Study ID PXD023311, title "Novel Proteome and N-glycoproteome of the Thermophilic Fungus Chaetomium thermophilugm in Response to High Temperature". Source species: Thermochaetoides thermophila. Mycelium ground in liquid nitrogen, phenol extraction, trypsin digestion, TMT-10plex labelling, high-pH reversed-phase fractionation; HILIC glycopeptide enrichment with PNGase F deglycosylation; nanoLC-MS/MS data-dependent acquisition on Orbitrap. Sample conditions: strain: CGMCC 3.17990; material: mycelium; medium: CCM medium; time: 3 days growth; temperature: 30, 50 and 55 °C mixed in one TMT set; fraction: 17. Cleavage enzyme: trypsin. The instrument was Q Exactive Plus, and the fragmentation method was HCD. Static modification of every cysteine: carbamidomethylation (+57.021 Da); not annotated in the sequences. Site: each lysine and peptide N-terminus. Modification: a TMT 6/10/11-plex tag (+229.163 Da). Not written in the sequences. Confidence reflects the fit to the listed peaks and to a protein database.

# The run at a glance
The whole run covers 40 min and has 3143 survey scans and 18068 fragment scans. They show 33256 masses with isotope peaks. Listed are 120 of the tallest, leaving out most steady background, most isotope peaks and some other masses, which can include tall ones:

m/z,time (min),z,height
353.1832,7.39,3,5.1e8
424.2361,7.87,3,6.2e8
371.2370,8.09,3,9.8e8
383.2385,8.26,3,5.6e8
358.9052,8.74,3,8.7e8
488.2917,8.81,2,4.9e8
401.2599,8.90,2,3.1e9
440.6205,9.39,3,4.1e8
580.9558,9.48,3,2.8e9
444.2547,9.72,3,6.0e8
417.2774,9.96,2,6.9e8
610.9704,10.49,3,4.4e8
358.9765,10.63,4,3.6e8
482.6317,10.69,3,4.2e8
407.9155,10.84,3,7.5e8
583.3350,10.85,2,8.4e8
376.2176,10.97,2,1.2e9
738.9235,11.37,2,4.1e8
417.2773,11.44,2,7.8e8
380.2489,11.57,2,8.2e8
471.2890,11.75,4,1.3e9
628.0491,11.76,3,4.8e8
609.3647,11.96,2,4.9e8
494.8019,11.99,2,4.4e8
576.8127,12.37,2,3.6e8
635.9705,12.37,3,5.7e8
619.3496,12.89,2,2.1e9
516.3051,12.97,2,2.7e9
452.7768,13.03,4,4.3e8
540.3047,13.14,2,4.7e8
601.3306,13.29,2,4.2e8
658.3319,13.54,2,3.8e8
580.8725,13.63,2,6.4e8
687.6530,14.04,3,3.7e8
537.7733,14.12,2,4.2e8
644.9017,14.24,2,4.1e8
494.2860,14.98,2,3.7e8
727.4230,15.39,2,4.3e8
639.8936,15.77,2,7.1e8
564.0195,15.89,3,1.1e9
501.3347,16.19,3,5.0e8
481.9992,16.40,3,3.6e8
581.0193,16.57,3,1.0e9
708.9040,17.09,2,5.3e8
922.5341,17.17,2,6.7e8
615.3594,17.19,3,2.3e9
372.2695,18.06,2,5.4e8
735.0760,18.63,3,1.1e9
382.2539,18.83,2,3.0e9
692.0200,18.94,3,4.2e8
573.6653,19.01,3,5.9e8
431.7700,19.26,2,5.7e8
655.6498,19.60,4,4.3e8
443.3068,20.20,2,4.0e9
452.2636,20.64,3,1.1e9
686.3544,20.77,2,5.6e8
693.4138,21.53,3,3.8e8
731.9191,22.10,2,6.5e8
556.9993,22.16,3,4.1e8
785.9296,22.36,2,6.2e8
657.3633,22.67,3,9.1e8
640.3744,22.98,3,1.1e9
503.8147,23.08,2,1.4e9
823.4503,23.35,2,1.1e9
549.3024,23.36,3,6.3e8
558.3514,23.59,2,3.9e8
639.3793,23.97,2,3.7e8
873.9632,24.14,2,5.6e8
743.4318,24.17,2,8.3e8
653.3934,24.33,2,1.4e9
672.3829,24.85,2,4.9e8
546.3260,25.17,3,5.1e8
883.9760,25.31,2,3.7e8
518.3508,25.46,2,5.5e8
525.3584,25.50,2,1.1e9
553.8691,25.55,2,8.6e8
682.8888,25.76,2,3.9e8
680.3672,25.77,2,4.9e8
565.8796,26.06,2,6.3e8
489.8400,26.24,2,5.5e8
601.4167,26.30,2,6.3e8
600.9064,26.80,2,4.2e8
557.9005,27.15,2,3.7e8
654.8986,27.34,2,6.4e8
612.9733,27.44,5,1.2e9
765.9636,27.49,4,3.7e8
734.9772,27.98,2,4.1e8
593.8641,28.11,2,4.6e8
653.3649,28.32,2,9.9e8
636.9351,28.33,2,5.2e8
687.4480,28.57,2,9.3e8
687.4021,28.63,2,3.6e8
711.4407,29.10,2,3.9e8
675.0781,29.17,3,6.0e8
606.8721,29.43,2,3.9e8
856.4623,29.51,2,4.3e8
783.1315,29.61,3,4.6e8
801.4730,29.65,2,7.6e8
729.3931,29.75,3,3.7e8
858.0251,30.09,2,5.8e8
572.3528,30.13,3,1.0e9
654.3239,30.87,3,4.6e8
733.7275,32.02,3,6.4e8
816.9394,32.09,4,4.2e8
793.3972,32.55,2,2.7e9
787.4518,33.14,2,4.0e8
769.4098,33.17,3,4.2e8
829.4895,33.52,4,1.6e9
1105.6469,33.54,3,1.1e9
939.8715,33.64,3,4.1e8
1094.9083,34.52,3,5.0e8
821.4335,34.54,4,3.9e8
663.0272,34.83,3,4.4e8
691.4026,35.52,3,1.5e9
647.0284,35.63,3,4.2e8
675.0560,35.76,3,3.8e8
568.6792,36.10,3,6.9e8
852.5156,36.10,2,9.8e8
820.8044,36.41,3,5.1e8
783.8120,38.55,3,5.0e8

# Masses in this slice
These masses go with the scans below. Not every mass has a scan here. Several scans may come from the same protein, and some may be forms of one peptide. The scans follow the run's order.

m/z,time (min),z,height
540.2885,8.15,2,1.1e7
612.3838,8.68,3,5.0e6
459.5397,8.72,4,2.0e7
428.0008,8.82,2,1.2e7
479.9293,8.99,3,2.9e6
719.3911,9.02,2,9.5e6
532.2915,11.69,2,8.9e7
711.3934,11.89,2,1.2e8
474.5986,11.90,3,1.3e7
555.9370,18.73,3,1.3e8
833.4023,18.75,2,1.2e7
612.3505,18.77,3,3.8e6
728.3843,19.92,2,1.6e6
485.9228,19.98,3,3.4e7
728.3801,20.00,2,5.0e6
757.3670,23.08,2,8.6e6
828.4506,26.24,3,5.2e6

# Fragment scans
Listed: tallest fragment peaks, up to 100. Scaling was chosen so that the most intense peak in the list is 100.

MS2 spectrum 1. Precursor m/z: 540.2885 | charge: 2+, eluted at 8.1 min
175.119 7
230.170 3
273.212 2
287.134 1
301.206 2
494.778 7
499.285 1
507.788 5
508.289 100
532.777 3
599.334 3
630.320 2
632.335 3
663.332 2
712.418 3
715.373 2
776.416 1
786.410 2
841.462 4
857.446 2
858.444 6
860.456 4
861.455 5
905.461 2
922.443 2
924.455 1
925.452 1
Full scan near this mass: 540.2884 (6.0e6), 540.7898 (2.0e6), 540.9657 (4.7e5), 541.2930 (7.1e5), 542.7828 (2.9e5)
Assigned peaks:
mz,ion
175.12,y1 +R
632.34,y6
301.21,b1 +A
663.33,b5
776.42,b6 +I
905.46,b7 +E
287.13,y2-NH3
715.37,y7-CH4SO
599.33,b5-CH4SO
712.42,b6-CH4SO
841.46,b7-CH4SO
273.21,a1
508.29,precursor-CH4SO²⁺
230.17,intact tag
Proposed peptide: AM[Oxidation]AGSIER
How sure: highly likely
Protein: threonine--tRNA ligase (CTHT_0048800, G0SB41, Chaetomium thermophilum)

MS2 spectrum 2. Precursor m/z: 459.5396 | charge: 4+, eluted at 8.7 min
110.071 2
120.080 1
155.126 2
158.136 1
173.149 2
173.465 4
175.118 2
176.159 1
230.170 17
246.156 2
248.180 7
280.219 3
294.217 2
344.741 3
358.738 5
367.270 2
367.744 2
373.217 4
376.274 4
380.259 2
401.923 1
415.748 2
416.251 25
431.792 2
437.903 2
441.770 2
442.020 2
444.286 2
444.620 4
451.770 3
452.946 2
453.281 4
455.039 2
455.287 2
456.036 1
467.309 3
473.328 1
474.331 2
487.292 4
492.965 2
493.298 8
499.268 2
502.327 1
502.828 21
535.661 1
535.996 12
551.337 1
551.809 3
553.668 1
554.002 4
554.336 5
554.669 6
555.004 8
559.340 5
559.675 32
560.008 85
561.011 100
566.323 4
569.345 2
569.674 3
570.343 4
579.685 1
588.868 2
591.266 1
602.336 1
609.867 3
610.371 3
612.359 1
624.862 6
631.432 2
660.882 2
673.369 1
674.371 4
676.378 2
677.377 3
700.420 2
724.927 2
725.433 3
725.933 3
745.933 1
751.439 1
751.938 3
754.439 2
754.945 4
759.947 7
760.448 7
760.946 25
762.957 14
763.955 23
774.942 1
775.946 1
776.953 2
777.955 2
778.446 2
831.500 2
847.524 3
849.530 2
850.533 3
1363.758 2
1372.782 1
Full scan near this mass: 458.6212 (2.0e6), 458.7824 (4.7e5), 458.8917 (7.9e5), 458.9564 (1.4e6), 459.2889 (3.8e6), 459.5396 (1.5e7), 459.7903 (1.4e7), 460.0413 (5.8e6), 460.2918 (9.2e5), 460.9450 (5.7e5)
Assigned peaks:
mz,ion
376.27,y1 +K
367.27,y2²⁺ +K
431.79,y3²⁺ +E
467.31,y4²⁺ +A
502.83,y5²⁺ +A
624.86,y7²⁺ +ED
294.22,b1²⁺ +K
358.74,b2²⁺ +E
831.50,b3 +D
416.25,b3²⁺
451.77,b4²⁺ +A
487.29,b5²⁺ +A
551.81,b6²⁺ +E
551.34,y6-H2O²⁺
455.04,precursor-H2O⁴⁺
455.29,precursor-NH3⁴⁺
230.17,intact tag
Proposed peptide: KEDAAEKK
How sure: highly likely
Protein: threonine--tRNA ligase (CTHT_0048800, G0SB41, Chaetomium thermophilum)

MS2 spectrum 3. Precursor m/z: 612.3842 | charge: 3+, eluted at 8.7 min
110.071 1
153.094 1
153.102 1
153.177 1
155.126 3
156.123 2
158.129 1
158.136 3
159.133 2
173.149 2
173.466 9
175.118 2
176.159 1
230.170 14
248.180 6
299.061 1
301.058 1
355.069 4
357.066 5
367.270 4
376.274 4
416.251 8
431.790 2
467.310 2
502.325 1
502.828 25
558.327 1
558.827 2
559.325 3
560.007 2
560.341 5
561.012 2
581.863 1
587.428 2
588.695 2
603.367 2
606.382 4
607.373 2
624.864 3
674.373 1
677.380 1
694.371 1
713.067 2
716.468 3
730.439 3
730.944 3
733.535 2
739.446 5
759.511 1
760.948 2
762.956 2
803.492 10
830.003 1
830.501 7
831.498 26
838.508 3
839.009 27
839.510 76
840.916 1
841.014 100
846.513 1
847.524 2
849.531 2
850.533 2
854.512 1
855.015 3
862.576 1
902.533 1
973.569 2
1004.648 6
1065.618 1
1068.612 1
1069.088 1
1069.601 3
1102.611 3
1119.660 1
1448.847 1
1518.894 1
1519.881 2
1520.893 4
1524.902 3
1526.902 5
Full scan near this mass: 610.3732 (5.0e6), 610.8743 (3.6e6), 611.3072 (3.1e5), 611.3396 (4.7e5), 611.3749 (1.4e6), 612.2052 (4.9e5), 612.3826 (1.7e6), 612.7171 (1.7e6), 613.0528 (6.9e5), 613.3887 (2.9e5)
The same neutral mass as scan 2, at another charge and at about the same time. The peaks in common include that scan's b3, b3²⁺, y1, y2²⁺, y3²⁺, y4²⁺, y5²⁺ and y7²⁺.
Assigned peaks:
mz,ion
376.27,y1 +K
733.54,y2 +K
367.27,y2²⁺
862.58,y3 +E
431.79,y3²⁺
467.31,y4²⁺ +A
1004.65,y5 +A
502.83,y5²⁺
560.34,y6²⁺ +D
624.86,y7²⁺ +E
587.43,b1 +K
716.47,b2 +E
831.50,b3 +D
416.25,b3²⁺
902.53,b4 +A
973.57,b5 +A
1102.61,b6 +E
730.44,b7²⁺ +K
606.38,precursor-H2O³⁺
230.17,intact tag
730.94,b7²⁺ iso1
Proposed peptide: KEDAAEKK
How sure: almost certain
Protein: threonine--tRNA ligase (CTHT_0048800, G0SB41, Chaetomium thermophilum)

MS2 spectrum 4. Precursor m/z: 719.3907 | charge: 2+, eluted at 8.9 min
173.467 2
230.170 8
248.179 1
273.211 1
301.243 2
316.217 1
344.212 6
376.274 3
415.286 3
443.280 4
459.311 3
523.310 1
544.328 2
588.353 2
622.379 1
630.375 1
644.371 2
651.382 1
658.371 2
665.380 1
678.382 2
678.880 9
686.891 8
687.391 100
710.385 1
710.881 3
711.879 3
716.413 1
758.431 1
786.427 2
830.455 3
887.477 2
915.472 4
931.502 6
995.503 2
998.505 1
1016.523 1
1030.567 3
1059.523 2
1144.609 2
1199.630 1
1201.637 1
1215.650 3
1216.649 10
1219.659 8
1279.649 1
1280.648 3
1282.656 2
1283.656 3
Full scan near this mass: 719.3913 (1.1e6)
Assigned peaks:
mz,ion
376.27,y1 +K
523.31,y2 +M[Oxidation]
995.50,y6
344.21,b1 +N
443.28,b2 +V
544.33,b3 +T
658.37,b4 +N
786.43,b5 +Q
915.47,b6 +E
459.31,y2-CH4SO
588.35,y3-CH4SO
716.41,y4-CH4SO
830.46,y5-CH4SO
931.50,y6-CH4SO
1030.57,y7-CH4SO
998.51,b7-CH4SO
316.22,a1
415.29,a2
630.38,a4
758.43,a5
887.48,a6
687.39,precursor-CH4SO²⁺
710.39,precursor-H2O²⁺
710.88,precursor-NH3²⁺
230.17,intact tag
Proposed peptide: NVTNQEM[Oxidation]K
How sure: highly likely
Protein: Glucose-6-phosphate isomerase (CTHT_0035120, G0S6P5, Chaetomium thermophilum)

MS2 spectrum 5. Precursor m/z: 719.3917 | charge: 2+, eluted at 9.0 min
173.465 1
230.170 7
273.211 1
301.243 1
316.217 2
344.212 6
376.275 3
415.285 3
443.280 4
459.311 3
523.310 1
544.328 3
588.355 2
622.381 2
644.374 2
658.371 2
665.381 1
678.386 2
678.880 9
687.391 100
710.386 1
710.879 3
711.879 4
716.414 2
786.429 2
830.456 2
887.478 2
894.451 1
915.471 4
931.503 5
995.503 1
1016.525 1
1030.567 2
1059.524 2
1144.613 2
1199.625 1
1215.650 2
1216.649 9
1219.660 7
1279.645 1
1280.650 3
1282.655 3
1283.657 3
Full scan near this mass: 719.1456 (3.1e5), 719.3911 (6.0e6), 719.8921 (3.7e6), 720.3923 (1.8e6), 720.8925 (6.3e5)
Same precursor as scan 4 and at about the same time. The peaks in common include scan 4's b2, b3, b4, b5, b6, y1, y2 and y6.
Assigned peaks:
mz,ion
376.28,y1 +K
523.31,y2 +M[Oxidation]
894.45,y5 +NQE
995.50,y6 +T
344.21,b1 +N
443.28,b2 +V
544.33,b3 +T
658.37,b4 +N
786.43,b5 +Q
915.47,b6 +E
459.31,y2-CH4SO
588.36,y3-CH4SO
716.41,y4-CH4SO
830.46,y5-CH4SO
931.50,y6-CH4SO
1030.57,y7-CH4SO
316.22,a1
415.29,a2
887.48,a6
687.39,precursor-CH4SO²⁺
710.39,precursor-H2O²⁺
710.88,precursor-NH3²⁺
230.17,intact tag
Proposed peptide: NVTNQEM[Oxidation]K
How sure: almost certain
Protein: Glucose-6-phosphate isomerase (CTHT_0035120, G0S6P5, Chaetomium thermophilum)

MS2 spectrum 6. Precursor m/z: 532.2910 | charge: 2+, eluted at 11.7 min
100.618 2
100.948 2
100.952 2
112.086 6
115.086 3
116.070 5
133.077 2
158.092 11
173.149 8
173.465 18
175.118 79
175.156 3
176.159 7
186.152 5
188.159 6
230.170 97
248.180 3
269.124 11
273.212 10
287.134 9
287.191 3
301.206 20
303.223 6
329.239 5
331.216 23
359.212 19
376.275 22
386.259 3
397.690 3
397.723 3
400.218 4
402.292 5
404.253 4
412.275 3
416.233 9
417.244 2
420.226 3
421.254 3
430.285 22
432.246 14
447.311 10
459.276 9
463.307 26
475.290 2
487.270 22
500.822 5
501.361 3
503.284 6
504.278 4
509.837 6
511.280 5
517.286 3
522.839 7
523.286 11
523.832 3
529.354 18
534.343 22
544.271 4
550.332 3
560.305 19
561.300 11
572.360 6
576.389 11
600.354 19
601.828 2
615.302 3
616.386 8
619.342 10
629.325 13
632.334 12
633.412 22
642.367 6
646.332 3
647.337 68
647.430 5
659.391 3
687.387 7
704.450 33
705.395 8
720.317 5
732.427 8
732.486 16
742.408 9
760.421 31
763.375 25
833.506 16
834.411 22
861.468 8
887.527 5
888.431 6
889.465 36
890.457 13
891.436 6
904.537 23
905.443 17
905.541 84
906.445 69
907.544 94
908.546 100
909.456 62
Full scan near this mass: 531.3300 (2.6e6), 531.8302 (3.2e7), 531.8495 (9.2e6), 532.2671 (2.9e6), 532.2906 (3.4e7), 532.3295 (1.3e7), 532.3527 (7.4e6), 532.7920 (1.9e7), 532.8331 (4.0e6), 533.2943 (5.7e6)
Compared with scan 1, this peptide measures about 15.99 Da lighter. The peaks in common include that scan's b1, y1 and y6. Shifted by that mass: that scan's b5 to 647.34, b6 to 760.42, b7 to 889.47.
Assigned peaks:
mz,ion
175.12,y1 +R
417.24,y3 +IE
504.28,y4 +S
561.30,y5 +G
632.33,y6 +A
763.38,y7 +M
301.21,b1 +A
432.25,b2 +M
503.28,b3 +A
560.31,b4 +G
647.34,b5 +S
760.42,b6 +I
889.47,b7 +E
158.09,y1-NH3
287.13,y2-NH3
400.22,y3-NH3
544.27,y5-NH3
629.33,b5-H2O
742.41,b6-H2O
273.21,a1
404.25,a2
475.29,a3
619.34,a5
732.43,a6
861.47,a7
523.29,precursor-H2O²⁺
112.09,R-NH3 immonium
230.17,intact tag
Proposed peptide: AMAGSIER
How sure: almost certain
Protein: threonine--tRNA ligase (CTHT_0048800, G0SB41, Chaetomium thermophilum)

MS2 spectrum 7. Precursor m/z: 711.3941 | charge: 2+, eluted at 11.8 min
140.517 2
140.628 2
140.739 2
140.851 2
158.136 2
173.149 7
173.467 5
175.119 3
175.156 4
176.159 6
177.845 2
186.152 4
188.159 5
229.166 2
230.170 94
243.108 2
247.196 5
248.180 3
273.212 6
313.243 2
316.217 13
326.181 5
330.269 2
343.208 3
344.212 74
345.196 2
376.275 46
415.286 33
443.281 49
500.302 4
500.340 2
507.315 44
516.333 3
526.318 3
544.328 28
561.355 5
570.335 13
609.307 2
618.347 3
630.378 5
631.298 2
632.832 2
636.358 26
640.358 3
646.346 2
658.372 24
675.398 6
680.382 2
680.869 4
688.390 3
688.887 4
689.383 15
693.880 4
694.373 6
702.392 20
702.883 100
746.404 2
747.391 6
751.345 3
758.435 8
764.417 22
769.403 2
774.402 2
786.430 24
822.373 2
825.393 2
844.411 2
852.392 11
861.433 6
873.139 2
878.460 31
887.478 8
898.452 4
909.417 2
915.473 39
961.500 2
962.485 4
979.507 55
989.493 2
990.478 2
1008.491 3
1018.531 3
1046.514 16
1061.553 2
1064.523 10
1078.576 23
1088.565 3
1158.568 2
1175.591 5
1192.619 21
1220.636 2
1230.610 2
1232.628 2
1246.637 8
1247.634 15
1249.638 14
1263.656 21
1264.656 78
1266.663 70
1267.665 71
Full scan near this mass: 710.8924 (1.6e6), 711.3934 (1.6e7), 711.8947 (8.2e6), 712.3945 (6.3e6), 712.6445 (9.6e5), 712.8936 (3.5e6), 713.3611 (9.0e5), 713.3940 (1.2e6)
Relative to scan 4, this peptide measures about 15.99 Da lighter. Recurring here: that scan's b1, b2, b3, b4, b5, b6 and y1. Moved by the same mass: that scan's y2 to 507.32, y6 to 979.51.
Assigned peaks:
mz,ion
376.28,y1 +K
507.32,y2 +M
636.36,y3 +E
764.42,y4 +Q
878.46,y5 +N
979.51,y6 +T
1078.58,y7 +V
344.21,b1 +N
443.28,b2 +V
544.33,b3 +T
658.37,b4 +N
786.43,b5 +Q
915.47,b6 +E
1046.51,b7 +M
618.35,y3-H2O
746.40,y4-H2O
747.39,y4-NH3
861.43,y5-NH3
961.50,y6-H2O
962.49,y6-NH3
1061.55,y7-NH3
526.32,b3-H2O
640.36,b4-H2O
769.40,b5-NH3
898.45,b6-NH3
316.22,a1
415.29,a2
516.33,a3
630.38,a4
758.44,a5
887.48,a6
702.39,precursor-H2O²⁺
702.88,precursor-NH3²⁺
243.11,int NQ
230.17,intact tag
Proposed peptide: NVTNQEMK
How sure: almost certain
Protein: Glucose-6-phosphate isomerase (CTHT_0035120, G0S6P5, Chaetomium thermophilum)

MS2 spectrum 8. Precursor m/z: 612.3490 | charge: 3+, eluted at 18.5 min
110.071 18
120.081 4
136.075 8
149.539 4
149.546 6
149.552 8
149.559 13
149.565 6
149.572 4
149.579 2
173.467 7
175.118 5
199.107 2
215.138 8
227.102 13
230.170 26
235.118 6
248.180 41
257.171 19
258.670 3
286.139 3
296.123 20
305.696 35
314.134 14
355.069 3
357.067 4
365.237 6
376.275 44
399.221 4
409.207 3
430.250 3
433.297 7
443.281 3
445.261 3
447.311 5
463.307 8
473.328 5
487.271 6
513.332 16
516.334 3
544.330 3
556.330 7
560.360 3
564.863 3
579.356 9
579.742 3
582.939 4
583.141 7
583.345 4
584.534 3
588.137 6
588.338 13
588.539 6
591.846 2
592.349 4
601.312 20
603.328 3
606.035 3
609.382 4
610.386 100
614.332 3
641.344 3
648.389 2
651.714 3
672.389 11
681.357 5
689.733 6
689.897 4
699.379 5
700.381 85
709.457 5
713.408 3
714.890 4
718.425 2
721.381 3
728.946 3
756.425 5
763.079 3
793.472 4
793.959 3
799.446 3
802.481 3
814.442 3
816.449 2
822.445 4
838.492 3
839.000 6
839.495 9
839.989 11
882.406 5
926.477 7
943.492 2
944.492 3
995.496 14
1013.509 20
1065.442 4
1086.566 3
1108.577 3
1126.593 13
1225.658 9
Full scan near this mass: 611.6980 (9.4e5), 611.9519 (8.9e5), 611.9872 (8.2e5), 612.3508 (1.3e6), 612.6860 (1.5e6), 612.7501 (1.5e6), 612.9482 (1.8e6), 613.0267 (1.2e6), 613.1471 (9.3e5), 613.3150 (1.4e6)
Assigned peaks:
mz,ion
376.28,y1 +K
513.33,y2 +H
257.17,y2²⁺
610.39,y3 +P
305.70,y3²⁺
709.46,y4 +V
430.25,b2 +AE
487.27,b3 +G
601.31,b4 +N
700.38,b5 +V
926.48,b7 +PE
1013.51,b8 +S
1126.59,b9 +L
1225.66,b10 +V
995.50,b8-H2O
1108.58,b9-H2O
721.38,b12-H2O²⁺
672.39,a5
199.11,int PE-CO
227.10,int PE
235.12,int PH
296.12,int PES-H2O
314.13,int PES
110.07,H immonium
230.17,intact tag
Proposed peptide: AEGNVPESLVPHK
How sure: almost certain
Protein: Glucose-6-phosphate isomerase (CTHT_0035120, G0S6P5, Chaetomium thermophilum)

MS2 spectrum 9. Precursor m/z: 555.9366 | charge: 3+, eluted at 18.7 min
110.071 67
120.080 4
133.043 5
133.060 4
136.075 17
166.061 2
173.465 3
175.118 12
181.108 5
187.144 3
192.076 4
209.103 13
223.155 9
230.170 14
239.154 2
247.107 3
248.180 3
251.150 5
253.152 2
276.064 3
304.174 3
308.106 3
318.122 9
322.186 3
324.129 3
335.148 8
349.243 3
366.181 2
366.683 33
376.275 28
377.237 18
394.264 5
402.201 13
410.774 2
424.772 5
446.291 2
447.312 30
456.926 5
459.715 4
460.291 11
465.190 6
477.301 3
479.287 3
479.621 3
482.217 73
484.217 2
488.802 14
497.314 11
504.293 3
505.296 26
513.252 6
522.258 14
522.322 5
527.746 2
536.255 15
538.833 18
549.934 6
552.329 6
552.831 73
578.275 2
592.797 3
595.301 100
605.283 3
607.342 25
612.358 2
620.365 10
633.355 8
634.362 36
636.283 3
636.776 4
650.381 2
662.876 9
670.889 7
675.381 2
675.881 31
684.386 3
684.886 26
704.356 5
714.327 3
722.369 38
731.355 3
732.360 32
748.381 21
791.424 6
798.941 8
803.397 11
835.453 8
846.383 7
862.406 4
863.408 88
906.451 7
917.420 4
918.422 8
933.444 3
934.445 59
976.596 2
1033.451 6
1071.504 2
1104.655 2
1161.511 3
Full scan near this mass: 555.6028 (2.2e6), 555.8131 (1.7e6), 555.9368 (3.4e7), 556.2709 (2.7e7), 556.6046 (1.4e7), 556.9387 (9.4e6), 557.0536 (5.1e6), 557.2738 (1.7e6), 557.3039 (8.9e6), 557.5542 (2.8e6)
Assigned peaks:
mz,ion
175.12,y1 +R
335.15,y2 +C
482.22,y3 +F
595.30,y4 +I
732.36,y5 +H
366.68,y5²⁺
803.40,y6 +A
402.20,y6²⁺
918.42,y7 +D
459.72,y7²⁺
1033.45,y8 +D
1161.51,y9 +Q
377.24,b1 +F
505.30,b2 +Q
633.36,b3 +Q
748.38,b4 +D
863.41,b5 +D
934.45,b6 +A
1071.50,b7 +H
536.26,b7²⁺
592.80,b8²⁺ +I
318.12,y2-NH3
465.19,y3-NH3
578.28,y4-NH3
636.28,y10-H2O²⁺
636.78,y10-NH3²⁺
731.36,b4-NH3
846.38,b5-NH3
917.42,b6-NH3
527.75,b7-NH3²⁺
349.24,a1
477.30,a2
906.45,a6
549.93,precursor-H2O³⁺
181.11,int AH-CO
209.10,int AH
223.16,int HI-CO
251.15,int HI
308.11,int FC
322.19,int AHI
324.13,int DAH
110.07,H immonium
120.08,F immonium
133.04,C(cam) immonium
230.17,intact tag
Proposed peptide: FQQDDAHIFCR
How sure: almost certain
Protein: threonine--tRNA ligase (CTHT_0048800, G0SB41, Chaetomium thermophilum)

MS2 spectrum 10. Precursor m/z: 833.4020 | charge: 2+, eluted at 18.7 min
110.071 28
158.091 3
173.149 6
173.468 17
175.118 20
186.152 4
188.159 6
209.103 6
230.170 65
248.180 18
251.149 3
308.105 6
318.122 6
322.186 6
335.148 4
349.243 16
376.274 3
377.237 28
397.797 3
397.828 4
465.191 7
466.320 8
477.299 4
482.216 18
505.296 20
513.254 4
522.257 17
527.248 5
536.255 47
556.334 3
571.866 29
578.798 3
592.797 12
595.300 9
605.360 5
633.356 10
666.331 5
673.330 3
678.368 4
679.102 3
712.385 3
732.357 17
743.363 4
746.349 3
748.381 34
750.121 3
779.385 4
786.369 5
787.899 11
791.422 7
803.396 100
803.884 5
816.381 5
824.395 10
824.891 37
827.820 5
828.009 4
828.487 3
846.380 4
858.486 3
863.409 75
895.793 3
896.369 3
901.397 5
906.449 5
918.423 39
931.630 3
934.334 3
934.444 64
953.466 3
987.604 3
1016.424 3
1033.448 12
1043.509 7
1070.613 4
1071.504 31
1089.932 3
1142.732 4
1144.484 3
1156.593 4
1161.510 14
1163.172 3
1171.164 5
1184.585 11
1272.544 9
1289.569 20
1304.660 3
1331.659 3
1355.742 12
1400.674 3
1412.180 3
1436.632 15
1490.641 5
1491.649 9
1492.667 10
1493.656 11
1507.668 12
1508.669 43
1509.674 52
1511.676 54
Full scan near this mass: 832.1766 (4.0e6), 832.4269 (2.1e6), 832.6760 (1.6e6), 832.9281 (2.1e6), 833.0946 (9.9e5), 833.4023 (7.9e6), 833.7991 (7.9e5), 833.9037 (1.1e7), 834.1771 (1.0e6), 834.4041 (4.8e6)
The same neutral mass as scan 9, at another charge and at about the same time. Recurring here: that scan's y2, y3, y4, y5, y6, y7, y8 and y9.
Assigned peaks:
mz,ion
175.12,y1 +R
335.15,y2 +C
482.22,y3 +F
595.30,y4 +I
732.36,y5 +H
803.40,y6 +A
918.42,y7 +D
1033.45,y8 +D
1161.51,y9 +Q
1289.57,y10 +Q
377.24,b1 +F
505.30,b2 +Q
633.36,b3 +Q
748.38,b4 +D
863.41,b5 +D
934.44,b6 +A
1071.50,b7 +H
536.26,b7²⁺
1184.59,b8 +I
592.80,b8²⁺
1331.66,b9 +F
666.33,b9²⁺
746.35,b10²⁺ +C
158.09,y1-NH3
318.12,y2-NH3
465.19,y3-NH3
786.37,y6-NH3
901.40,y7-NH3
1016.42,y8-NH3
1144.48,y9-NH3
1272.54,y10-NH3
846.38,b5-NH3
527.25,b7-H2O²⁺
349.24,a1
477.30,a2
605.36,a3
906.45,a6
1043.51,a7
1156.59,a8
824.40,precursor-H2O²⁺
824.89,precursor-NH3²⁺
209.10,int AH
251.15,int HI
308.11,int FC
322.19,int AHI
110.07,H immonium
230.17,intact tag
Proposed peptide: FQQDDAHIFCR
How sure: almost certain
Protein: threonine--tRNA ligase (CTHT_0048800, G0SB41, Chaetomium thermophilum)

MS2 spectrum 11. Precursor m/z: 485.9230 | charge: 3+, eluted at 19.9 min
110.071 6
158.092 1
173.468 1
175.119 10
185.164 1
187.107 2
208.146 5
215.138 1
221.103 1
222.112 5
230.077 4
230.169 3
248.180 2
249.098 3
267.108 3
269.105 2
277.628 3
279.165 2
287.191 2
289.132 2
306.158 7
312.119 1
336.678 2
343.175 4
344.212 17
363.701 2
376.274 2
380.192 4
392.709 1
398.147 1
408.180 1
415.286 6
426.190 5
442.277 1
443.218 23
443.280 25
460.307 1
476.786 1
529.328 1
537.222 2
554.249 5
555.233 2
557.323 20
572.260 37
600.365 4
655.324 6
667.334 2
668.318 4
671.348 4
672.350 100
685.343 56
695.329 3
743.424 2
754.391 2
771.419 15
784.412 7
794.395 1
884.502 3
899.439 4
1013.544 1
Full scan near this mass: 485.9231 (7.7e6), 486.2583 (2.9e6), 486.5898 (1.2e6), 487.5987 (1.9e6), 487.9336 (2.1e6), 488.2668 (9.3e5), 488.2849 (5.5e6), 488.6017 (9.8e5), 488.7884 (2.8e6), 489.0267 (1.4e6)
Assigned peaks:
mz,ion
175.12,y1 +R
306.16,y2 +M
443.22,y3 +H
222.11,y3²⁺
572.26,y4 +E
685.34,y5 +L
343.18,y5²⁺
784.41,y6 +V
392.71,y6²⁺
899.44,y7 +D
287.19,b1 +G
344.21,b2 +G
443.28,b3 +V
557.32,b4 +N
672.35,b5 +D
771.42,b6 +V
884.50,b7 +L
1013.54,b8 +E
158.09,y1-NH3
289.13,y2-NH3
426.19,y3-NH3
554.25,y4-H2O
555.23,y4-NH3
277.63,y4-H2O²⁺
667.33,y5-H2O
668.32,y5-NH3
655.32,b5-NH3
754.39,b6-NH3
415.29,a3
529.33,a4
743.42,a6
230.08,int ND
249.10,int EH-H2O
267.11,int EH
269.11,int HM
380.19,int LEH
398.15,int EHM
110.07,H immonium
230.17,intact tag
Proposed peptide: GGVNDVLEHMR
How sure: almost certain
Protein: Glucose-6-phosphate isomerase (CTHT_0035120, G0S6P5, Chaetomium thermophilum)

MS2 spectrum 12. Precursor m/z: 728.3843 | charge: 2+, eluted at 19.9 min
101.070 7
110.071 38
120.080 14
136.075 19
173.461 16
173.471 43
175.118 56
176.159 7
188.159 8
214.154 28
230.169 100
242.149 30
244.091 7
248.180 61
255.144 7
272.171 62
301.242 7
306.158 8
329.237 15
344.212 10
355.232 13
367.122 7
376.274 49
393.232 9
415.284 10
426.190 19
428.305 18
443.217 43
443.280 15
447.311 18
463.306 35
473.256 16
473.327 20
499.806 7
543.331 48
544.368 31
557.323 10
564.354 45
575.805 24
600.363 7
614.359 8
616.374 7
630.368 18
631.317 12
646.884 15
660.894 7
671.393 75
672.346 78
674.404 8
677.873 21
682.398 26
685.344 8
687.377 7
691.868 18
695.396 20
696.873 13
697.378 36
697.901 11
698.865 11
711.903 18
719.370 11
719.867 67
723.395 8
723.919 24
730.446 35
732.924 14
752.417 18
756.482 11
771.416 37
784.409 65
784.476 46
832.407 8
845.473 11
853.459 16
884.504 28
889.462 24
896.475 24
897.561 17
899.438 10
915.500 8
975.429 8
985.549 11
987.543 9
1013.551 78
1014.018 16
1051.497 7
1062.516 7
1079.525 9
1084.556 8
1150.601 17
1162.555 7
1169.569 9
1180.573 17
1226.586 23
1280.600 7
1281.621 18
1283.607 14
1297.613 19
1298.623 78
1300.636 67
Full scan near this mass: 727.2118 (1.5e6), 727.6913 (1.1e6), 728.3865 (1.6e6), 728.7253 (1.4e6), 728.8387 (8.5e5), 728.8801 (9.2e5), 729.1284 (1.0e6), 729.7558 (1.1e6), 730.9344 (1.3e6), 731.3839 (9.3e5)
The same neutral mass as scan 11, in a different charge state and at about the same time. Shared peaks include that scan's b7, b8, y1, y2, y3, y5, y6 and y7.
Assigned peaks:
mz,ion
175.12,y1 +R
306.16,y2 +M
443.22,y3 +H
685.34,y5 +LE
784.41,y6 +V
899.44,y7 +D
1169.57,y10 +GVN
344.21,b2 +GG
443.28,b3 +V
557.32,b4 +N
672.35,b5 +D
771.42,b6 +V
884.50,b7 +L
1013.55,b8 +E
1150.60,b9 +H
575.81,b9²⁺
426.19,y3-NH3
415.28,a3
985.55,a8
719.37,precursor-H2O²⁺
719.87,precursor-NH3²⁺
110.07,H immonium
230.17,intact tag
Proposed peptide: GGVNDVLEHMR
How sure: almost certain
Protein: Glucose-6-phosphate isomerase (CTHT_0035120, G0S6P5, Chaetomium thermophilum)

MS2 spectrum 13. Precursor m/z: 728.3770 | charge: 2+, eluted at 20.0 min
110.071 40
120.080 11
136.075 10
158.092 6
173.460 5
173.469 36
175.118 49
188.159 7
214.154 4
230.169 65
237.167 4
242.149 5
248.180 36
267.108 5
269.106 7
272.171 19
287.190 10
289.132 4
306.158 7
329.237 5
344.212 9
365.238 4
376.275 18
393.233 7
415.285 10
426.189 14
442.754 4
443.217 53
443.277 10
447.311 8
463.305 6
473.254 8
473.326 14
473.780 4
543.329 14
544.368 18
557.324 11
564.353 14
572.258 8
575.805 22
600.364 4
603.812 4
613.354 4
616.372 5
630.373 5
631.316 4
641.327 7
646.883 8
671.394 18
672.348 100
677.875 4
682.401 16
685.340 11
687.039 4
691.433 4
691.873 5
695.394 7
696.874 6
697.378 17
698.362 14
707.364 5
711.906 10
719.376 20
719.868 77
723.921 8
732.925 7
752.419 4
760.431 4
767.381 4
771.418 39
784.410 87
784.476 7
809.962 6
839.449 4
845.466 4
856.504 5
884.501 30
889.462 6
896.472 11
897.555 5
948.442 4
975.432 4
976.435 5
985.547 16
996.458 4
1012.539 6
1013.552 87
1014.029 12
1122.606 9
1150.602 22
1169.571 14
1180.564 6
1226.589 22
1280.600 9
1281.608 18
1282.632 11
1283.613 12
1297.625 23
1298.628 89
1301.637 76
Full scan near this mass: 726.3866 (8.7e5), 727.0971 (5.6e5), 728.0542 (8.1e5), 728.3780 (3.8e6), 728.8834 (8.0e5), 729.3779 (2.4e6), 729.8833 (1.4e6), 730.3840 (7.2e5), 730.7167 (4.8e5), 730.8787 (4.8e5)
Same neutral mass as scan 11, at another charge and at about the same time. The peaks in common include that scan's b7, b8, y1, y2, y3, y4, y5 and y6.
Assigned peaks:
mz,ion
175.12,y1 +R
306.16,y2 +M
443.22,y3 +H
572.26,y4 +E
685.34,y5 +L
784.41,y6 +V
1169.57,y10
287.19,b1 +G
344.21,b2 +G
443.28,b3 +V
557.32,b4 +N
672.35,b5 +D
771.42,b6 +V
884.50,b7 +L
1013.55,b8 +E
1150.60,b9 +H
575.81,b9²⁺
641.33,b10²⁺ +M
158.09,y1-NH3
289.13,y2-NH3
426.19,y3-NH3
767.38,y6-NH3
996.46,y8-NH3
415.29,a3
856.50,a7
985.55,a8
1122.61,a9
719.38,precursor-H2O²⁺
719.87,precursor-NH3²⁺
267.11,int EH
269.11,int HM
110.07,H immonium
230.17,intact tag
Proposed peptide: GGVNDVLEHMR
How sure: highly likely
Protein: Glucose-6-phosphate isomerase (CTHT_0035120, G0S6P5, Chaetomium thermophilum)

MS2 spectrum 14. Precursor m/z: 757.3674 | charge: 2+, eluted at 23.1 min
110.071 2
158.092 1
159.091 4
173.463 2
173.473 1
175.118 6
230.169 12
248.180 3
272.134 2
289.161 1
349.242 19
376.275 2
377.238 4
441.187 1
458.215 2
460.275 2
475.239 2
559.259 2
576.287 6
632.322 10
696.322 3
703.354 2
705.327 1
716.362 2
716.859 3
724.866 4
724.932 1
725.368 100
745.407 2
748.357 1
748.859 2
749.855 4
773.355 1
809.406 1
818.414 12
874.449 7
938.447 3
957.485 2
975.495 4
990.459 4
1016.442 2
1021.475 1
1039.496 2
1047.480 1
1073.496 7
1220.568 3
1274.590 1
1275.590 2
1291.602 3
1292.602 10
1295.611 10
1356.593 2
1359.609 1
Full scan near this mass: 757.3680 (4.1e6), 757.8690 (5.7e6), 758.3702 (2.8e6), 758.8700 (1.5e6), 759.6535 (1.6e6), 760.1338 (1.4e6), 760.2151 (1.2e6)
Assigned peaks:
mz,ion
175.12,y1 +R
289.16,y2 +N
475.24,y3 +W
576.29,y4 +T
705.33,y5 +E
818.41,y6 +I
990.46,y8 +GD
377.24,b1 +F
696.32,b4 +M[Oxidation]GD
809.41,b5 +I
938.45,b6 +E
1039.50,b7 +T
158.09,y1-NH3
272.13,y2-NH3
458.22,y3-NH3
559.26,y4-NH3
1073.50,y9-CH4SO
460.28,b2-CH4SO
632.32,b4-CH4SO
745.41,b5-CH4SO
874.45,b6-CH4SO
975.50,b7-CH4SO
1021.48,b7-H2O
349.24,a1
725.37,precursor-CH4SO²⁺
748.36,precursor-H2O²⁺
748.86,precursor-NH3²⁺
159.09,W immonium
230.17,intact tag
Proposed peptide: FM[Oxidation]GDIETWNR
How sure: almost certain
Protein: threonine--tRNA ligase (CTHT_0048800, G0SB41, Chaetomium thermophilum)

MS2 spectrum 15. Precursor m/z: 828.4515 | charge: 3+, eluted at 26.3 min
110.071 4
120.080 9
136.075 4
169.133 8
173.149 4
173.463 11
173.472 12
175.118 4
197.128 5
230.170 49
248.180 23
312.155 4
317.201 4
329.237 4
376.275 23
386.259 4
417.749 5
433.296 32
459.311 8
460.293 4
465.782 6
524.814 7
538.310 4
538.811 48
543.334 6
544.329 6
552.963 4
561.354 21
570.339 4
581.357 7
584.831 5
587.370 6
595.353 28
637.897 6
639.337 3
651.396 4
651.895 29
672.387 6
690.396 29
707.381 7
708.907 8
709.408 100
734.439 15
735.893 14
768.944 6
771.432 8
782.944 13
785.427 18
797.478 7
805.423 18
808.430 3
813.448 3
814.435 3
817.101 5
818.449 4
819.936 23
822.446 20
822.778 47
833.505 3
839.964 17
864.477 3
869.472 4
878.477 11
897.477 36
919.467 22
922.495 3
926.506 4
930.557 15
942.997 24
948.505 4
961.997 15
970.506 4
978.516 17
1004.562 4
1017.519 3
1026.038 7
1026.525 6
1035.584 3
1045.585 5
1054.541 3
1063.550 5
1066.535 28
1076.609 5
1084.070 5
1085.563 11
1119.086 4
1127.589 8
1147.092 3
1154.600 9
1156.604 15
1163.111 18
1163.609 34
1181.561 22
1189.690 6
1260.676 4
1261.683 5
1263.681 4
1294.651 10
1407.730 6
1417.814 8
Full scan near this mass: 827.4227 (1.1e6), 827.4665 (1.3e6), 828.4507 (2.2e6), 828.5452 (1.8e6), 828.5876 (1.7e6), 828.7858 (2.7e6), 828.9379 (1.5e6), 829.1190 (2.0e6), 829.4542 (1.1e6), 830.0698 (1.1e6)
Assigned peaks:
mz,ion
376.28,y1 +K
433.30,y2 +G
561.35,y3 +Q
690.40,y4 +E
805.42,y5 +D
919.47,y6 +N
1066.54,y7 +F
1181.56,y8 +D
1294.65,y9 +L
1407.73,y10 +L
1084.07,y14²⁺
317.20,b1 +S
417.75,b3²⁺ +CK
1076.61,b5 +LE
538.81,b5²⁺
1189.69,b6 +L
595.35,b6²⁺
651.90,b7²⁺ +L
1417.81,b8 +D
709.41,b8²⁺
782.94,b9²⁺ +F
839.96,b10²⁺ +N
897.48,b11²⁺ +D
962.00,b12²⁺ +E
1054.54,b14²⁺ +QG
544.33,y3-NH3
672.39,y4-H2O
465.78,b4-NH3²⁺
1017.52,b13-NH3²⁺
822.45,precursor-H2O³⁺
822.78,precursor-NH3³⁺
120.08,F immonium
230.17,intact tag
Proposed peptide: SCKLELLDFNDEQGK
How sure: almost certain
Protein: threonine--tRNA ligase (CTHT_0048800, G0SB41, Chaetomium thermophilum)

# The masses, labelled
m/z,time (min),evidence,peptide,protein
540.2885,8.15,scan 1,AM[Oxidation]AGSIER,threonine--tRNA ligase (G0SB41)
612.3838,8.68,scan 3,KEDAAEKK,threonine--tRNA ligase (G0SB41)
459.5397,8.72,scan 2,KEDAAEKK,threonine--tRNA ligase (G0SB41)
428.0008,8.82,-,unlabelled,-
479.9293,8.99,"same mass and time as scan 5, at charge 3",NVTNQEM[Oxidation]K,Glucose-6-phosphate isomerase (G0S6P5)
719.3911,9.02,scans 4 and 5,NVTNQEM[Oxidation]K,Glucose-6-phosphate isomerase (G0S6P5)
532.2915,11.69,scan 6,AMAGSIER,threonine--tRNA ligase (G0SB41)
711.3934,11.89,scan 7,NVTNQEMK,Glucose-6-phosphate isomerase (G0S6P5)
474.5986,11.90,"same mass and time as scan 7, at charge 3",NVTNQEMK,Glucose-6-phosphate isomerase (G0S6P5)
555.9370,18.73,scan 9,FQQDDAHIFCR,threonine--tRNA ligase (G0SB41)
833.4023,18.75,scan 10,FQQDDAHIFCR,threonine--tRNA ligase (G0SB41)
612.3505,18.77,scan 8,AEGNVPESLVPHK,Glucose-6-phosphate isomerase (G0S6P5)
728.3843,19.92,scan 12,GGVNDVLEHMR,Glucose-6-phosphate isomerase (G0S6P5)
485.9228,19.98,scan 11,GGVNDVLEHMR,Glucose-6-phosphate isomerase (G0S6P5)
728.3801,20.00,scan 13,GGVNDVLEHMR,Glucose-6-phosphate isomerase (G0S6P5)
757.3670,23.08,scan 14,FM[Oxidation]GDIETWNR,threonine--tRNA ligase (G0SB41)
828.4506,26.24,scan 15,SCKLELLDFNDEQGK,threonine--tRNA ligase (G0SB41)

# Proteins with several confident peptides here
- Scans 1, 2, 3, 6, 9, 10, 14 and 15: 5 peptides of threonine--tRNA ligase (CTHT_0048800, G0SB41, Chaetomium thermophilum). These scans cover residues 126-140, 450-460, 497-506, 607-614 and 640-647 of its 788 residues.
- Scans 4, 5, 7, 8, 11, 12 and 13: 3 peptides of Glucose-6-phosphate isomerase (CTHT_0035120, G0S6P5, Chaetomium thermophilum). These scans cover residues 113-120, 131-141 and 458-470 of its 562 residues.